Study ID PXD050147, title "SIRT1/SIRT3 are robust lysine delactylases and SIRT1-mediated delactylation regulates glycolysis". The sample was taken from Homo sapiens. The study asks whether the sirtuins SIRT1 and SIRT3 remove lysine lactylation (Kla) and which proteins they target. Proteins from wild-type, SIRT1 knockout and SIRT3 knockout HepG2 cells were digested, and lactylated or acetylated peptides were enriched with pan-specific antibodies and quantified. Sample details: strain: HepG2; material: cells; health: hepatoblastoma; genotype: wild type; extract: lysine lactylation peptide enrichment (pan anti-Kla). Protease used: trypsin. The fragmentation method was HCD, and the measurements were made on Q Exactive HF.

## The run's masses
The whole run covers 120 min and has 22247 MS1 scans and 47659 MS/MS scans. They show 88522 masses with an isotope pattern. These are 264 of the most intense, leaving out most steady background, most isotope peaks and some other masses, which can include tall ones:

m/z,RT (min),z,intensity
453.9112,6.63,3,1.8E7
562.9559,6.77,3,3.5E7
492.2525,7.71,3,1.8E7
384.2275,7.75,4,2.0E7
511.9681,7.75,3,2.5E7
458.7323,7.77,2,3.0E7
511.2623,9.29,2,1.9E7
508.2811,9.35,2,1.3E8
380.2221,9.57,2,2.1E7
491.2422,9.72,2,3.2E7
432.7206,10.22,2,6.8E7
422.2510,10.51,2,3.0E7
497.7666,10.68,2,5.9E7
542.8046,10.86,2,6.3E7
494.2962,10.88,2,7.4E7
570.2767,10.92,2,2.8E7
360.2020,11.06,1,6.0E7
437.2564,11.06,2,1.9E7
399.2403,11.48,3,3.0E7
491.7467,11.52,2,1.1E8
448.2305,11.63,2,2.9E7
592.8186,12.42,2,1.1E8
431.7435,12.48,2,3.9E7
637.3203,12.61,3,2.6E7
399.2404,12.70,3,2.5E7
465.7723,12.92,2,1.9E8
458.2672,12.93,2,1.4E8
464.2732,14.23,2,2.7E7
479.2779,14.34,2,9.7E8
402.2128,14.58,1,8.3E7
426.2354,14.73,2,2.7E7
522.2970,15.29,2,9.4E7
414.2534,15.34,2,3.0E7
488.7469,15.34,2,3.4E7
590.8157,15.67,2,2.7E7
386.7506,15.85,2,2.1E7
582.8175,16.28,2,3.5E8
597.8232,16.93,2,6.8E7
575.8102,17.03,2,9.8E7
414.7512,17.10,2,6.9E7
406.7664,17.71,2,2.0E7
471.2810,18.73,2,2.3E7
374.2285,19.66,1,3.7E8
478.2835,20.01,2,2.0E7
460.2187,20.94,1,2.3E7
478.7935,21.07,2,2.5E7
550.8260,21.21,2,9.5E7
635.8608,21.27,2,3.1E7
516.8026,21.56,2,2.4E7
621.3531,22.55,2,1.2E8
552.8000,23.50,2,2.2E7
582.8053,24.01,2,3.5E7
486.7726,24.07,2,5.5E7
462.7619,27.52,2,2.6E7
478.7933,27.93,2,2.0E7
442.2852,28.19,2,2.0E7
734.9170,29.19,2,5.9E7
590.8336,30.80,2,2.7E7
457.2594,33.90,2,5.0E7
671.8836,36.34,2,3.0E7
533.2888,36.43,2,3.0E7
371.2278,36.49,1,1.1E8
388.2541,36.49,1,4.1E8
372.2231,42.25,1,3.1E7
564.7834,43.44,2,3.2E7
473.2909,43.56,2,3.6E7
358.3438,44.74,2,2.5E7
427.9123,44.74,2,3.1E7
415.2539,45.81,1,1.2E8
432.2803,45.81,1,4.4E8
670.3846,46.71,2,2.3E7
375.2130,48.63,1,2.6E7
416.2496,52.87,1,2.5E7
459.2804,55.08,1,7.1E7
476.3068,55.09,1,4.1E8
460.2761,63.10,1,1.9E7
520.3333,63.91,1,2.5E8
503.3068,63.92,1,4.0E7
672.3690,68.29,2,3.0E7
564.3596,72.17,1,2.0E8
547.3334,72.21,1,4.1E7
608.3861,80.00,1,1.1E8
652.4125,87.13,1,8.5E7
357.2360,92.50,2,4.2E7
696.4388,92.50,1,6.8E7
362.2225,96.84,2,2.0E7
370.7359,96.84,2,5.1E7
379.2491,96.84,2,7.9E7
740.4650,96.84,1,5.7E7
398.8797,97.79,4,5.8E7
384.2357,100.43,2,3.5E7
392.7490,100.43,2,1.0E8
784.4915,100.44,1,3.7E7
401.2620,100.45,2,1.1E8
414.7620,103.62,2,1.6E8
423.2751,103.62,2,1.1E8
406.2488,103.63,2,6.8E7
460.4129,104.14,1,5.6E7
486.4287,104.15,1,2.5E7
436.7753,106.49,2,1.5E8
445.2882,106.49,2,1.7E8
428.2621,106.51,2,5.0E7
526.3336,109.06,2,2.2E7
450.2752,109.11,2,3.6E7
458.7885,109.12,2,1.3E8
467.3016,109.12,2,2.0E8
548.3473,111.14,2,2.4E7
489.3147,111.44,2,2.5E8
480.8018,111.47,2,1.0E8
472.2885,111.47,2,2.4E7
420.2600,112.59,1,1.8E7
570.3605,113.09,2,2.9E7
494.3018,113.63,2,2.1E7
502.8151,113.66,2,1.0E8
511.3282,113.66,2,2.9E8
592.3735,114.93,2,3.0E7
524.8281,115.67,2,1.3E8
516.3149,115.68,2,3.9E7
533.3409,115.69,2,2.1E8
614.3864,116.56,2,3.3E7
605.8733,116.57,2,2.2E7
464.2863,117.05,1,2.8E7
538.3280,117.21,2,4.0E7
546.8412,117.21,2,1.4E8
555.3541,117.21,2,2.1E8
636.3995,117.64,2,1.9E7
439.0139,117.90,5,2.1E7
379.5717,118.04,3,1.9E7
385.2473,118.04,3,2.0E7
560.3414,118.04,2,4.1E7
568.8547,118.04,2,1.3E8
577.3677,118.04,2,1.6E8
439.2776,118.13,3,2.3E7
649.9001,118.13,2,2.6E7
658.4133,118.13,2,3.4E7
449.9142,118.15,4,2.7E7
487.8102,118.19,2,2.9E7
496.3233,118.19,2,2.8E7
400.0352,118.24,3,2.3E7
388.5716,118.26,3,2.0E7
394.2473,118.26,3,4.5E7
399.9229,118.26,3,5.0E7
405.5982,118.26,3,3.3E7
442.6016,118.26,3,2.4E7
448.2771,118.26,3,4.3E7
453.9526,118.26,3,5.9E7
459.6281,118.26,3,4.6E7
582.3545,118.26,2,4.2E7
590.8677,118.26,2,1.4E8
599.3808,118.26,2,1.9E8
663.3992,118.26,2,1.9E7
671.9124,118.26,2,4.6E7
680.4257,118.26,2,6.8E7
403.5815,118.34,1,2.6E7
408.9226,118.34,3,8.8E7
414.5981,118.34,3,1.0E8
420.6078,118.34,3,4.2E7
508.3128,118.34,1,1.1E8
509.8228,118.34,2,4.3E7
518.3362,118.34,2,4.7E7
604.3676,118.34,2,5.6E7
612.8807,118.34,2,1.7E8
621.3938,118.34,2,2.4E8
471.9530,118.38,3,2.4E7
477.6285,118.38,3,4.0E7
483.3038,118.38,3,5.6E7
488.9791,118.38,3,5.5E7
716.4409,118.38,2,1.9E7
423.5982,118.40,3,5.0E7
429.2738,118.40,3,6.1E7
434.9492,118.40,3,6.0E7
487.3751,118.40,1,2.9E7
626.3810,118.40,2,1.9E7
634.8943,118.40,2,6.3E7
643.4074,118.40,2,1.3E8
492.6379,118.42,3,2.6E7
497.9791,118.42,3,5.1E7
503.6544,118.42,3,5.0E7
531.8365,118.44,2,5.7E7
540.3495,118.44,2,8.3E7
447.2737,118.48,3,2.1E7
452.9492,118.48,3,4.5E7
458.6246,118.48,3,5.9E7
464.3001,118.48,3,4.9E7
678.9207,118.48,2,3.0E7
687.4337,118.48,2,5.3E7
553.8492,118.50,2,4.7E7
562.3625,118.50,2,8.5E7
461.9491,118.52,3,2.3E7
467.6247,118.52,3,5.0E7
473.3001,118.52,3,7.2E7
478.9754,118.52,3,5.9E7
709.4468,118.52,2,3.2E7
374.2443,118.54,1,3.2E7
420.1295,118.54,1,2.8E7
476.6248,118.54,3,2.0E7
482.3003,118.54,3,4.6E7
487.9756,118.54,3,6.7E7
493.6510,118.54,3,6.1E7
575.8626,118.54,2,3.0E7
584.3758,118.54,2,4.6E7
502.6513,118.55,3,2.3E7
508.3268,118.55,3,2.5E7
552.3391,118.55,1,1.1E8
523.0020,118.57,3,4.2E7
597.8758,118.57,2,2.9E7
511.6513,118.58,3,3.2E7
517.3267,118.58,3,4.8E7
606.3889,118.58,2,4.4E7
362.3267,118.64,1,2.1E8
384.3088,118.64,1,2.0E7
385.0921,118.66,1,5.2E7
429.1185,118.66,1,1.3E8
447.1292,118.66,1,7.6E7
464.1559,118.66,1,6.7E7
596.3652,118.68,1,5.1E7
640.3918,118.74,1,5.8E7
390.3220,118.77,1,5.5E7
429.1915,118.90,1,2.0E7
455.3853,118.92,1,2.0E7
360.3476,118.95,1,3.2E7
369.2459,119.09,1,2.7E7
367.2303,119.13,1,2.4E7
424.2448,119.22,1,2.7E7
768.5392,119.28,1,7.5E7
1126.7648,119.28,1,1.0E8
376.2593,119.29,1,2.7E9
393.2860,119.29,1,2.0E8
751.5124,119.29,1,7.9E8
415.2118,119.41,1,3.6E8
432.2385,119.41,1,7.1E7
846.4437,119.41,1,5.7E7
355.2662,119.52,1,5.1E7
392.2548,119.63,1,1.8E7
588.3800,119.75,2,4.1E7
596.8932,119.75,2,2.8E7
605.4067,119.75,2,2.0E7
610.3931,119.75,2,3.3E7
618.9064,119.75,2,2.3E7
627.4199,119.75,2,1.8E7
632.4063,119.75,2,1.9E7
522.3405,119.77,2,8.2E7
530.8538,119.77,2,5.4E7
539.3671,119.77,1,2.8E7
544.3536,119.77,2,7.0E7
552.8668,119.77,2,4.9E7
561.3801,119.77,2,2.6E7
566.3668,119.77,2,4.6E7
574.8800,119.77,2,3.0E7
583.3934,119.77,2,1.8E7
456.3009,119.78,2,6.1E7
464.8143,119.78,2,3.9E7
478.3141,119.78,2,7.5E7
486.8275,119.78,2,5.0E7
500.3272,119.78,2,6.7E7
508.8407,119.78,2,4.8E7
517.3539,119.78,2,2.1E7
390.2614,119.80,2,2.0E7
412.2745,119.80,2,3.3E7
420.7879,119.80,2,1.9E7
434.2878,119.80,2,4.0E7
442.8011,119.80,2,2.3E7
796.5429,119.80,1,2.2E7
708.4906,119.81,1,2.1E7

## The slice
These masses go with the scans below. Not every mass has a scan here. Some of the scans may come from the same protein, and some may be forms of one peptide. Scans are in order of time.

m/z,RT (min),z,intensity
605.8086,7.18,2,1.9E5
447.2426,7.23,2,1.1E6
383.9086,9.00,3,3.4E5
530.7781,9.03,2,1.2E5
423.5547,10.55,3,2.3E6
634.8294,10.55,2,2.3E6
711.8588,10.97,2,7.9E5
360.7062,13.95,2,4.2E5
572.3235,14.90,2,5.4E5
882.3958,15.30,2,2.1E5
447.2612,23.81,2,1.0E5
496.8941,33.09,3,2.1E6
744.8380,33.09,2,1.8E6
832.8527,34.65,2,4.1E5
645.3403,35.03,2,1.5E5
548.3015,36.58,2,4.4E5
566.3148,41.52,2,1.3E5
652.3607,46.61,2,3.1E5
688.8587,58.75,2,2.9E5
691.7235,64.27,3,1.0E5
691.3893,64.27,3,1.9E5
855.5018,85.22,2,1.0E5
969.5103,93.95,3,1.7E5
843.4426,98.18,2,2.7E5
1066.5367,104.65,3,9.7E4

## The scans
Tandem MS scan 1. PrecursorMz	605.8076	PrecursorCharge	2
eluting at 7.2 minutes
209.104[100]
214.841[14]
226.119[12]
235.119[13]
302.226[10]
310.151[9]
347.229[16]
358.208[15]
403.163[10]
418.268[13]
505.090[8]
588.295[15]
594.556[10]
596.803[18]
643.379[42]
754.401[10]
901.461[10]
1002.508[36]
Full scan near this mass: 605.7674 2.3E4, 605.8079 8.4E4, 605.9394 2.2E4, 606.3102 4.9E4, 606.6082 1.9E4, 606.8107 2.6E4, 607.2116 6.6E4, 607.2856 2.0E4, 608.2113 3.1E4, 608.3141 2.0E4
Fragment annotation: {"347.229": "y2", "418.268": "y3", "643.379": "y5", "901.461": "y7", "1002.508": "y8", "209.104": "b2", "310.151": "b3", "596.803": "precursor-H2O++", "226.119": "int PQ"}
Call: AHTEEPQAK[Lactyl]K
Certainty: probable, 85%
Close rivals: -
From: Zinc phosphodiesterase ELAC protein 2 (ELAC2, Q9BQ52)

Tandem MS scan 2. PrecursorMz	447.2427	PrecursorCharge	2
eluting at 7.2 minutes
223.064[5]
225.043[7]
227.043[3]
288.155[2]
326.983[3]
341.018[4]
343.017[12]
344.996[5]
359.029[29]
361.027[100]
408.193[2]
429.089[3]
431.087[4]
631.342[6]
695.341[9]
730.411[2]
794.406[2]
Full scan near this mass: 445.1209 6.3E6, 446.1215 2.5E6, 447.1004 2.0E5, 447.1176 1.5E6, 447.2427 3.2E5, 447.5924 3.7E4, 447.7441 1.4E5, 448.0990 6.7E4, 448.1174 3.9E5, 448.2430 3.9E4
Fragment annotation: {"408.193": "y3", "695.341": "y5", "794.406": "y6", "631.342": "y5-CH4SO", "730.411": "y6-CH4SO"}
Call: VVSK[Lactyl]M[Oxidation]NK
Certainty: outside chance, 35%
Close rivals: -
From: Transcription and mRNA export factor ENY2 (ENY2, Q9NPA8), if the peptide is right

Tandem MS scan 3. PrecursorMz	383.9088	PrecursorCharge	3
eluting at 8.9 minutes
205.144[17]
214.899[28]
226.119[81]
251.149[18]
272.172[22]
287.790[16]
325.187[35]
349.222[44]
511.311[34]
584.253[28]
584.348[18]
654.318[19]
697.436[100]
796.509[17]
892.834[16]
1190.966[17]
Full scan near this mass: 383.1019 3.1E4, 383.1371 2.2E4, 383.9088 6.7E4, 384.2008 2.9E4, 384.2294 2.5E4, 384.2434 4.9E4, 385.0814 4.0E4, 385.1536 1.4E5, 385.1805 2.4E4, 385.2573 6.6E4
Fragment annotation: {"272.172": "y2", "697.436": "y5", "349.222": "y5++", "796.509": "y6", "511.311": "y8++", "226.119": "int PQ", "325.187": "int PQV"}
Call: KPQVPK[Lactyl]KPR
Certainty: favoured, 65%
Close rivals: KPQVPKK[Lactyl]PR [outside chance, 20%]
Positional isomers that this scan does not fully resolve.
From: WD repeat-containing protein 46 (WDR46, O15213)

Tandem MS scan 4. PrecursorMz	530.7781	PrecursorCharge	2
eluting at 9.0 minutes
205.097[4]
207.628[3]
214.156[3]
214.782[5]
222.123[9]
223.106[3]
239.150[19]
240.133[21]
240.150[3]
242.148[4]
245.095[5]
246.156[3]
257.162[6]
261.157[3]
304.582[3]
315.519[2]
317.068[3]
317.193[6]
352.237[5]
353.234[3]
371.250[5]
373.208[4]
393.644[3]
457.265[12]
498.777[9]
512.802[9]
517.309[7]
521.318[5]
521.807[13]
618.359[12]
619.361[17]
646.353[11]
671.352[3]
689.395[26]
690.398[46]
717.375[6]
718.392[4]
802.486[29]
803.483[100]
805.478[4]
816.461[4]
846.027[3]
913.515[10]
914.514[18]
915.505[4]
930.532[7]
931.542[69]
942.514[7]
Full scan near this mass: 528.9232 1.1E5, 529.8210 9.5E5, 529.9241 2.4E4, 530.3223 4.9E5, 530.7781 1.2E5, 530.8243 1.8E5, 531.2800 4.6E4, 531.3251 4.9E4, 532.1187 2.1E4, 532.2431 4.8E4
Fragment annotation: no ion series assigned
Call: no peptide assigned

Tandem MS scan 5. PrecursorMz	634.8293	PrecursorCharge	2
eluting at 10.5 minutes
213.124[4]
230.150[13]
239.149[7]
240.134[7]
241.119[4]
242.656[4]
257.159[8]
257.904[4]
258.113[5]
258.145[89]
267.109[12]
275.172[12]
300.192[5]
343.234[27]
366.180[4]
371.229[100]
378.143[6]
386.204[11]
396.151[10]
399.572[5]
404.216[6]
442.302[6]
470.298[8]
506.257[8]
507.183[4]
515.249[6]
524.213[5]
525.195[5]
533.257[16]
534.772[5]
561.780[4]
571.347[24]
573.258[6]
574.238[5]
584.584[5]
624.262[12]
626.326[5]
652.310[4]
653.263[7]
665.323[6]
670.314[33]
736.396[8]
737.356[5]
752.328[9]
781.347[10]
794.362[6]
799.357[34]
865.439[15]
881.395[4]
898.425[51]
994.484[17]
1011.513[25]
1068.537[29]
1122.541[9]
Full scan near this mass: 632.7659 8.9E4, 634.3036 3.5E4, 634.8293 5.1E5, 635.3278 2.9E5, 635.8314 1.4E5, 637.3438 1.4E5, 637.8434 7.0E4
Fragment annotation: {"275.172": "y2", "404.216": "y3", "533.257": "y4", "670.314": "y5", "799.357": "y6", "898.425": "y7", "1011.513": "y8", "506.257": "y8++", "1068.537": "y9", "534.772": "y9++", "258.145": "b2", "371.229": "b3", "470.298": "b4", "736.396": "b6", "865.439": "b7", "994.484": "b8", "1122.541": "b9", "561.780": "b9++", "257.159": "y2-H2O", "386.204": "y3-H2O", "515.249": "y4-H2O", "652.310": "y5-H2O", "781.347": "y6-H2O", "881.395": "y7-NH3", "240.134": "b2-H2O", "241.119": "b2-NH3", "230.150": "a2", "343.234": "a3", "442.302": "a4", "267.109": "int EH", "366.180": "int VEH", "378.143": "int EHE-H2O", "396.151": "int EHE", "524.213": "int HEEQ", "525.195": "int EHEE"}
Call: K[Lactyl]GIVEHEEQK
Certainty: probable, 90%
Close rivals: -
From: Splicing factor C9orf78 (C9orf78, Q9NZ63)

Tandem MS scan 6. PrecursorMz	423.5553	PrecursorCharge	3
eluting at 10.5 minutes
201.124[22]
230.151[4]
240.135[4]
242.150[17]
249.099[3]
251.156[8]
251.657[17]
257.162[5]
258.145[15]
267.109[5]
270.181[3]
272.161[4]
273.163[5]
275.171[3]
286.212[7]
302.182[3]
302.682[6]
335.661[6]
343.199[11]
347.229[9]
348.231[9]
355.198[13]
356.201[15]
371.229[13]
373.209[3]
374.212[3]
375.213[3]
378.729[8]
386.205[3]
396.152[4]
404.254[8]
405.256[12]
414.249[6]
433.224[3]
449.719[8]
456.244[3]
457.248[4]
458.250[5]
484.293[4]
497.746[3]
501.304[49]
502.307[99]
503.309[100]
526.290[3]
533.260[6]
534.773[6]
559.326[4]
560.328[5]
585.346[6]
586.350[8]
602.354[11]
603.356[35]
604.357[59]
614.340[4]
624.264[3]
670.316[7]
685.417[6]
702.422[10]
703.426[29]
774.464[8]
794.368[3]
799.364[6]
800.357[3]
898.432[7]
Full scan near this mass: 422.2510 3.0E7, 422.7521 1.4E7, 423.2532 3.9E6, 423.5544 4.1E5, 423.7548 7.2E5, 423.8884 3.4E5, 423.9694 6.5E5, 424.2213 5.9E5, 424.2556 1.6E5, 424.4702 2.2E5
Fragment annotation: {"275.171": "y2", "533.260": "y4", "670.316": "y5", "335.661": "y5++", "799.364": "y6", "898.432": "y7", "449.719": "y7++", "534.773": "y9++", "258.145": "b2", "371.229": "b3", "433.224": "b7++", "497.746": "b8++", "257.162": "y2-H2O", "386.205": "y3-H2O", "240.135": "b2-H2O", "230.151": "a2"}
Call: K[Lactyl]GIVEHEEQK
Certainty: uncertain, 40%
Close rivals: -
From: Splicing factor C9orf78 (C9orf78, Q9NZ63), if the peptide is right

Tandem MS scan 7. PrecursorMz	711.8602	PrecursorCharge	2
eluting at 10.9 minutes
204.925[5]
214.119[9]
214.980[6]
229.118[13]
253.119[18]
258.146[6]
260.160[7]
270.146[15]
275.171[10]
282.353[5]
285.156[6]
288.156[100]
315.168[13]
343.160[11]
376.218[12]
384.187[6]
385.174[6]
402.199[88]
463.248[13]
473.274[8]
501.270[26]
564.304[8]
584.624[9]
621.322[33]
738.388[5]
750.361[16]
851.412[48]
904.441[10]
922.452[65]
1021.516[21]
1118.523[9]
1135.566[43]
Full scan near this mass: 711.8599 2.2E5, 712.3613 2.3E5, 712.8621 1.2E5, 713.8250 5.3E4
Fragment annotation: {"275.171": "y2", "376.218": "y3", "463.248": "y4", "564.304": "y5", "621.322": "y6", "750.361": "y7", "851.412": "y8", "922.452": "y9", "1021.516": "y10", "1135.566": "y11", "288.156": "b2", "402.199": "b3", "501.270": "b4", "258.146": "y2-NH3", "904.441": "y9-H2O", "1118.523": "y11-NH3", "270.146": "b2-H2O", "384.187": "b3-H2O", "385.174": "b3-NH3", "260.160": "a2", "473.274": "a4", "214.119": "int NV", "285.156": "int NVA", "315.168": "int K[Lactyl]N"}
Call: SK[Lactyl]NVATEGTSTQK
Certainty: probable, 90%
Close rivals: -
From: ATP-dependent RNA helicase DDX24 (DDX24, Q9GZR7)

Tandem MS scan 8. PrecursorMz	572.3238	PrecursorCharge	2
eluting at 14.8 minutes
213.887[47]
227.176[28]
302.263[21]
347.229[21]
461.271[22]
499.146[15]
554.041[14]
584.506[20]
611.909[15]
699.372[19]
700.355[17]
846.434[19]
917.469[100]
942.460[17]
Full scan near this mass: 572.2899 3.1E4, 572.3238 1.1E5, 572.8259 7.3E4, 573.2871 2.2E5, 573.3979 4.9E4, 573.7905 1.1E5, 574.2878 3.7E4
Fragment annotation: {"347.229": "y2", "461.271": "y3", "846.434": "y6", "917.469": "y7", "227.176": "b2", "700.355": "y5-NH3"}
Call: LLAEQQNK[Lactyl]K
Certainty: probable, 85%
Close rivals: -
From: Splicing factor C9orf78 (C9orf78, Q9NZ63)

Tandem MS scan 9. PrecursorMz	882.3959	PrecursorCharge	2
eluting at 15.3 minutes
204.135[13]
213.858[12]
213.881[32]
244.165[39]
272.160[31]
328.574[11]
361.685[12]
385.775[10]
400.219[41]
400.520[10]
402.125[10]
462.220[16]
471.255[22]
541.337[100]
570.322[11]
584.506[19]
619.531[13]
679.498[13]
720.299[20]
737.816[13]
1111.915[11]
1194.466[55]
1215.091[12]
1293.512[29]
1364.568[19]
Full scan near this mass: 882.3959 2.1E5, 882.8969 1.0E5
Fragment annotation: {"204.135": "y2", "462.220": "y4", "720.299": "y6", "1194.466": "y10", "1293.512": "y11", "1364.568": "y12", "272.160": "b2", "400.219": "b3", "471.255": "b4", "570.322": "b5", "737.816": "y13-H2O++", "244.165": "a2"}
Call: K[Lactyl]AQAVSEEEEEEEGK
Certainty: probable, 90%
Close rivals: -
From: ATP-dependent RNA helicase DDX24 (DDX24, Q9GZR7)

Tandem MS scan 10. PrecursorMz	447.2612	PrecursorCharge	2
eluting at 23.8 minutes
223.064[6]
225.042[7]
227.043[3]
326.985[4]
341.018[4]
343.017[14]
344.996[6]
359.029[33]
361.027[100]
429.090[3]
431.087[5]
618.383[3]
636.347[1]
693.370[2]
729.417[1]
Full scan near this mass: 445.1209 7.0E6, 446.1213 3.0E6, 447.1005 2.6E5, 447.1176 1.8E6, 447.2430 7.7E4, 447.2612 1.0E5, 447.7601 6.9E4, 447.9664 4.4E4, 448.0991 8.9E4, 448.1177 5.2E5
Fragment annotation: {"618.383": "y5", "729.417": "y6-NH3"}
Call: FQTKGIK[Lactyl]
Certainty: outside chance, 20%
Close rivals: FQTK[Lactyl]GIK [outside chance, 20%]
Positional isomers that this scan does not fully resolve.
From: ATP-dependent RNA helicase DDX24 (DDX24, Q9GZR7), if the peptide is right

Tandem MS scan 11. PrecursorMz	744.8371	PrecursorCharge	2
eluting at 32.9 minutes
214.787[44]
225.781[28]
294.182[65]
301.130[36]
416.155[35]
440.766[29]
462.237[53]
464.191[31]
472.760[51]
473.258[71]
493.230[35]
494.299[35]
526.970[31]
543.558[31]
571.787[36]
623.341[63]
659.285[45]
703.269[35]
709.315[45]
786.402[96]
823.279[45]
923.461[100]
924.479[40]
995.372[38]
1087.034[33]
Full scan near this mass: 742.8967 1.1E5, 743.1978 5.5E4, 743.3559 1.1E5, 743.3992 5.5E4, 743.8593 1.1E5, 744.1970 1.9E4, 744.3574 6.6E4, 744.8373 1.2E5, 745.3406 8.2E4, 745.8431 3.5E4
Fragment annotation: {"294.182": "y2", "494.299": "y3", "623.341": "y4", "786.402": "y5", "923.461": "y6", "462.237": "y6++", "709.315": "y10++", "703.269": "b6", "995.372": "b8", "301.130": "int YH", "416.155": "int DYH", "464.191": "int YHY", "493.230": "int YEK[Lactyl]"}
Call: ATDDYHYEK[Lactyl]FK
Certainty: probable, 90%
Close rivals: -
From: Splicing factor C9orf78 (C9orf78, Q9NZ63)

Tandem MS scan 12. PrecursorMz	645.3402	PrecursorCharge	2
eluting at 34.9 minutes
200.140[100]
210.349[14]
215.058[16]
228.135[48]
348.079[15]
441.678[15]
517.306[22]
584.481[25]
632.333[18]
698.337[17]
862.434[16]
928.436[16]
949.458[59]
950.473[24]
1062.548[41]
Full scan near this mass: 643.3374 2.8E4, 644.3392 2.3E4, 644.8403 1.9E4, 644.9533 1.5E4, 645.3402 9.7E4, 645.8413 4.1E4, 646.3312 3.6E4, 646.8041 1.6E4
Fragment annotation: {"517.306": "y4", "632.333": "y5", "862.434": "y7", "949.458": "y8", "1062.548": "y9", "228.135": "b2", "200.140": "a2"}
Call: NIISTEDAK[Lactyl]AR
Certainty: probable, 85%
Close rivals: -
From: Splicing factor C9orf78 (C9orf78, Q9NZ63)

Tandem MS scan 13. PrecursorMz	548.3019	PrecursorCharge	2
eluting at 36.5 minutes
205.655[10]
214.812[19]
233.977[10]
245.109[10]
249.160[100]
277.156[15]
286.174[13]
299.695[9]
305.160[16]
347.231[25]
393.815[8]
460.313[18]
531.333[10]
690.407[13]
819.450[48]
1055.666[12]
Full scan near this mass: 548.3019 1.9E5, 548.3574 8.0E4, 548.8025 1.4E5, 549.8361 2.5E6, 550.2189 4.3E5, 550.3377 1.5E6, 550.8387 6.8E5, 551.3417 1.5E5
Fragment annotation: {"347.231": "y2", "460.313": "y3", "690.407": "y5", "819.450": "y6", "277.156": "b2", "286.174": "y4-H2O++", "249.160": "a2"}
Call: YIETELK[Lactyl]K
Certainty: favoured, 80%
Close rivals: YIETELKK[Lactyl] [outside chance, 10%]
Positional isomers that this scan does not fully resolve.
From: Splicing factor C9orf78 (C9orf78, Q9NZ63)

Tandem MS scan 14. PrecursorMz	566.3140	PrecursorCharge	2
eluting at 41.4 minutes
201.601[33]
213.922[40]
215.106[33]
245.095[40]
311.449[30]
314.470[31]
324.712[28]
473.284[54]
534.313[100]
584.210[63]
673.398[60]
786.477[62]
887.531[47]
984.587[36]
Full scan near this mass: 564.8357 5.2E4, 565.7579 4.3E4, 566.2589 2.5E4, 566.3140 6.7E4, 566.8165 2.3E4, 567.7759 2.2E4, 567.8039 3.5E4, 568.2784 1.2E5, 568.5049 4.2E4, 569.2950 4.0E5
Fragment annotation: {"473.284": "y4", "673.398": "y5", "786.477": "y6", "887.531": "y7", "984.587": "y8", "245.095": "b2", "534.313": "precursor-CH4SO++"}
Call: M[Oxidation]PTLK[Lactyl]ANIR
Certainty: probable, 90%
Close rivals: -
From: U4/U6 small nuclear ribonucleoprotein Prp3 (PRPF3, O43395)

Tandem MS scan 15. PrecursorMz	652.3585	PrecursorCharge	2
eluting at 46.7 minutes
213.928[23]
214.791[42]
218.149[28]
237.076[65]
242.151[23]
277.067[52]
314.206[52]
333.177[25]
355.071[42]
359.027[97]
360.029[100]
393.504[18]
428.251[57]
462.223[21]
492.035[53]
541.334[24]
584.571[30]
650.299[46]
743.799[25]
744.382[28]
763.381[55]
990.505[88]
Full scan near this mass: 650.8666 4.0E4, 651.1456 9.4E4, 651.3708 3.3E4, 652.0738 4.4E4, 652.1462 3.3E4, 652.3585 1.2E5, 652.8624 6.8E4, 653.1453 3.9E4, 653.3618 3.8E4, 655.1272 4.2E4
Fragment annotation: {"218.149": "y2", "333.177": "y3", "462.223": "y4", "650.299": "y6", "763.381": "y7", "990.505": "y9", "314.206": "b2", "428.251": "b3", "541.334": "b4"}
Call: IK[Lactyl]NIISTEDAK
Certainty: probable, 90%
Close rivals: -
From: Splicing factor C9orf78 (C9orf78, Q9NZ63)

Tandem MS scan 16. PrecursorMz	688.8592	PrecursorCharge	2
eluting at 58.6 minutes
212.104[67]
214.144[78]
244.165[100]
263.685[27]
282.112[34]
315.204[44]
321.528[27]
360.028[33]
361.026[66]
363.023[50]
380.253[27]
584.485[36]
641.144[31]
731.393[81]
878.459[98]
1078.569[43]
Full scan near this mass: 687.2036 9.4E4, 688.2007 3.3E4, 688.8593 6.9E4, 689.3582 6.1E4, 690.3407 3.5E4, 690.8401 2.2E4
Fragment annotation: {"244.165": "y2", "315.204": "y3", "731.393": "y6", "878.459": "y7", "1078.569": "y9", "212.104": "b2", "282.112": "b3-NH3"}
Call: NPSSLFSK[Lactyl]EAPK
Certainty: probable, 90%
Close rivals: -
From: ATP-dependent RNA helicase DDX24 (DDX24, Q9GZR7)

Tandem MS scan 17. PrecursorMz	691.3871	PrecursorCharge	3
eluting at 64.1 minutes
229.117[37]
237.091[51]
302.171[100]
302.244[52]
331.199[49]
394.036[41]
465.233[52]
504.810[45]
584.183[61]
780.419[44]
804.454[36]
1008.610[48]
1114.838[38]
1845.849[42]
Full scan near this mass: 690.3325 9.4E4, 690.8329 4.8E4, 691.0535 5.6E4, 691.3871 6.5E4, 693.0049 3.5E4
Fragment annotation: {"331.199": "y3", "1008.610": "y10", "504.810": "y10++", "302.171": "b2", "465.233": "b3"}
Call: TK[Lactyl]YPTQSGKPPLLVSAPSK selected as M+1
Certainty: outside chance, 35%
Close rivals: -
From: ATP-dependent RNA helicase DDX24 (DDX24, Q9GZR7), if the peptide is right

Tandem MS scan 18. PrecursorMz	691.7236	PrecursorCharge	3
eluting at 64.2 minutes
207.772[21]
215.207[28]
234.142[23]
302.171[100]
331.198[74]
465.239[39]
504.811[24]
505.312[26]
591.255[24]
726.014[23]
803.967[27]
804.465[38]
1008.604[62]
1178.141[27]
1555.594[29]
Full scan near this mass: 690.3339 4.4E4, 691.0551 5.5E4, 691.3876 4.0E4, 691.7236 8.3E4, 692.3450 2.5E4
Fragment annotation: {"234.142": "y2", "331.198": "y3", "1008.604": "y10", "504.811": "y10++", "803.967": "y16++", "302.171": "b2", "465.239": "b3", "505.312": "y10++ 13C", "804.465": "y16++ 13C"}
Call: TK[Lactyl]YPTQSGKPPLLVSAPSK selected as M+2
Certainty: uncertain, 40%
Close rivals: -
From: ATP-dependent RNA helicase DDX24 (DDX24, Q9GZR7), if the peptide is right

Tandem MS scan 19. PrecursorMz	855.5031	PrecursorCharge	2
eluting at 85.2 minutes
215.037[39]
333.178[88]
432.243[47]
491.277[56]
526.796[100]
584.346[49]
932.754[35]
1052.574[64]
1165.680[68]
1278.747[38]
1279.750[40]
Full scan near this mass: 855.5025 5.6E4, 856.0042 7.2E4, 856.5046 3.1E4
Fragment annotation: no ion series assigned
Call: unidentified

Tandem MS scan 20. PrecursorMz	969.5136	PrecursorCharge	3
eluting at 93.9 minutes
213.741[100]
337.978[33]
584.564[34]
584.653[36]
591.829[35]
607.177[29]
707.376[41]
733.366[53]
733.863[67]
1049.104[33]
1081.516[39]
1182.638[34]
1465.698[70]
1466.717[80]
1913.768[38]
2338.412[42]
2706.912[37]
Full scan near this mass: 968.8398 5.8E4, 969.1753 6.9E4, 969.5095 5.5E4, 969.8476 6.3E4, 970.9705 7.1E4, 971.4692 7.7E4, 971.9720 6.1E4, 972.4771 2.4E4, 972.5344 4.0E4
Fragment annotation: {"707.376": "y6", "1081.516": "y10", "1465.698": "y13", "733.366": "y13++", "1182.638": "b11", "591.829": "b11++", "733.863": "y13++ 13C"}
Call: YPTQSGKPPLLVSAPSK[Lactyl]SESALSC[Carbamidomethyl]LSK selected as M+2
Certainty: uncertain, 40%
Close rivals: -
From: ATP-dependent RNA helicase DDX24 (DDX24, Q9GZR7), if the peptide is right

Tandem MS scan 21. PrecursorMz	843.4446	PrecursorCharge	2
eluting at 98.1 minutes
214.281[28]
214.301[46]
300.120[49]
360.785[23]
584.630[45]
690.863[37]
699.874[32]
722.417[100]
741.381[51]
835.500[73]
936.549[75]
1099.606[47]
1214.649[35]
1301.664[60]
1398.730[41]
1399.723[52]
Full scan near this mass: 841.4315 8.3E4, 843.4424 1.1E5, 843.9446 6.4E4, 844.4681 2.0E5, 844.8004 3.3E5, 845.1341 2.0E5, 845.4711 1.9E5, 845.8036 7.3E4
Fragment annotation: {"722.417": "y5", "835.500": "y6", "936.549": "y7", "1099.606": "y8", "1214.649": "y9", "1301.664": "y10", "1398.730": "y11", "699.874": "y11++", "690.863": "y11-H2O++", "741.381": "y12-H2O++", "300.120": "int PSD", "1399.723": "y11 13C"}
Call: VSTPSDYTLSFLK[Lactyl]R
Certainty: probable, 90%
Close rivals: -
From: Menin (MEN1, O00255)

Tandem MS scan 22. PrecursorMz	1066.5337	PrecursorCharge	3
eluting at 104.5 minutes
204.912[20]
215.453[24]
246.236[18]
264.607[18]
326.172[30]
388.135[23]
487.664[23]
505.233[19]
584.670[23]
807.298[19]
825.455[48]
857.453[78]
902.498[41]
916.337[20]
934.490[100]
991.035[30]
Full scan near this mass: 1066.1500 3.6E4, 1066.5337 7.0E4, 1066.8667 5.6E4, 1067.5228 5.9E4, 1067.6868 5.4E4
Fragment annotation: {"857.453": "y15++", "934.490": "y17++", "991.035": "y18++", "505.233": "b4", "825.455": "y15-CH4SO++", "902.498": "y17-CH4SO++", "326.172": "int PEV", "388.135": "int EEE"}
Call: FEEVEEEPEVIPGPPSESPGM[Oxidation]LTKLQIK[Lactyl]
Certainty: outside chance, 30%
Close rivals: FEEVEEEPEVIPGPPSESPGM[Oxidation]LTK[Lactyl]LQIK [outside chance, 5%]
Positional isomers that this scan does not fully resolve.
From: U4/U6 small nuclear ribonucleoprotein Prp3 (PRPF3, O43395), if the peptide is right

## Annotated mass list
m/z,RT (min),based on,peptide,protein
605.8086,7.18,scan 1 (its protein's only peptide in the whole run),AHTEEPQAK[Lactyl]K,ELAC2 (rests on one peptide)
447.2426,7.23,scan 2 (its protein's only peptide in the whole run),VVSK[Lactyl]M[Oxidation]NK (only a guess),"ENY2, if the peptide is right (rests on one peptide)"
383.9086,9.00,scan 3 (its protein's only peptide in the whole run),KPQVPK[Lactyl]KPR (site uncertain),WDR46 (rests on one peptide)
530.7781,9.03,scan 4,unassigned,-
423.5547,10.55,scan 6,K[Lactyl]GIVEHEEQK (only a guess),"C9orf78, if the peptide is right"
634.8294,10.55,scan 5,K[Lactyl]GIVEHEEQK,C9orf78
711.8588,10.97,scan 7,SK[Lactyl]NVATEGTSTQK,DDX24
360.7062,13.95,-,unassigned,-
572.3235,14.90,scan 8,LLAEQQNK[Lactyl]K,C9orf78
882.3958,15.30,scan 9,K[Lactyl]AQAVSEEEEEEEGK,DDX24
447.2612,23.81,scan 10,FQTKGIK[Lactyl] (only a guess),"DDX24, if the peptide is right"
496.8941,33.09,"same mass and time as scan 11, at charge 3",ATDDYHYEK[Lactyl]FK,C9orf78
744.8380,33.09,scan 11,ATDDYHYEK[Lactyl]FK,C9orf78
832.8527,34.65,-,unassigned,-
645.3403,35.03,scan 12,NIISTEDAK[Lactyl]AR,C9orf78
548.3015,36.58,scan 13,YIETELK[Lactyl]K (site uncertain),C9orf78
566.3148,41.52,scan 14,M[Oxidation]PTLK[Lactyl]ANIR,PRPF3
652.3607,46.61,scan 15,IK[Lactyl]NIISTEDAK,C9orf78
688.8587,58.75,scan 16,NPSSLFSK[Lactyl]EAPK,DDX24
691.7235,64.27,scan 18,TK[Lactyl]YPTQSGKPPLLVSAPSK selected as M+2 (only a guess),"DDX24, if the peptide is right"
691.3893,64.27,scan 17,TK[Lactyl]YPTQSGKPPLLVSAPSK selected as M+1 (only a guess),"DDX24, if the peptide is right"
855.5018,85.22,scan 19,unassigned,-
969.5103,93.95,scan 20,YPTQSGKPPLLVSAPSK[Lactyl]SESALSC[Carbamidomethyl]LSK selected as M+2 (only a guess),"DDX24, if the peptide is right"
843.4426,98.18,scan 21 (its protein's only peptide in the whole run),VSTPSDYTLSFLK[Lactyl]R,MEN1 (rests on one peptide)
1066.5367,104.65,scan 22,FEEVEEEPEVIPGPPSESPGM[Oxidation]LTKLQIK[Lactyl] (only a guess),"PRPF3, if the peptide is right"

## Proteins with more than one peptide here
- Scans 5, 8, 11, 12, 13 and 15: 6 peptides of Splicing factor C9orf78 (C9orf78, Q9NZ63). These scans cover residues 118-125, 127-136, 184-205 and 273-283 of its 289 residues. Scan 6 may belong here too.
- Scans 7, 9 and 16: 3 peptides of ATP-dependent RNA helicase DDX24 (DDX24, Q9GZR7). These scans cover residues 64-75, 77-91 and 104-116 of its 859 residues. Scans 10, 17, 18 and 20 may belong here too.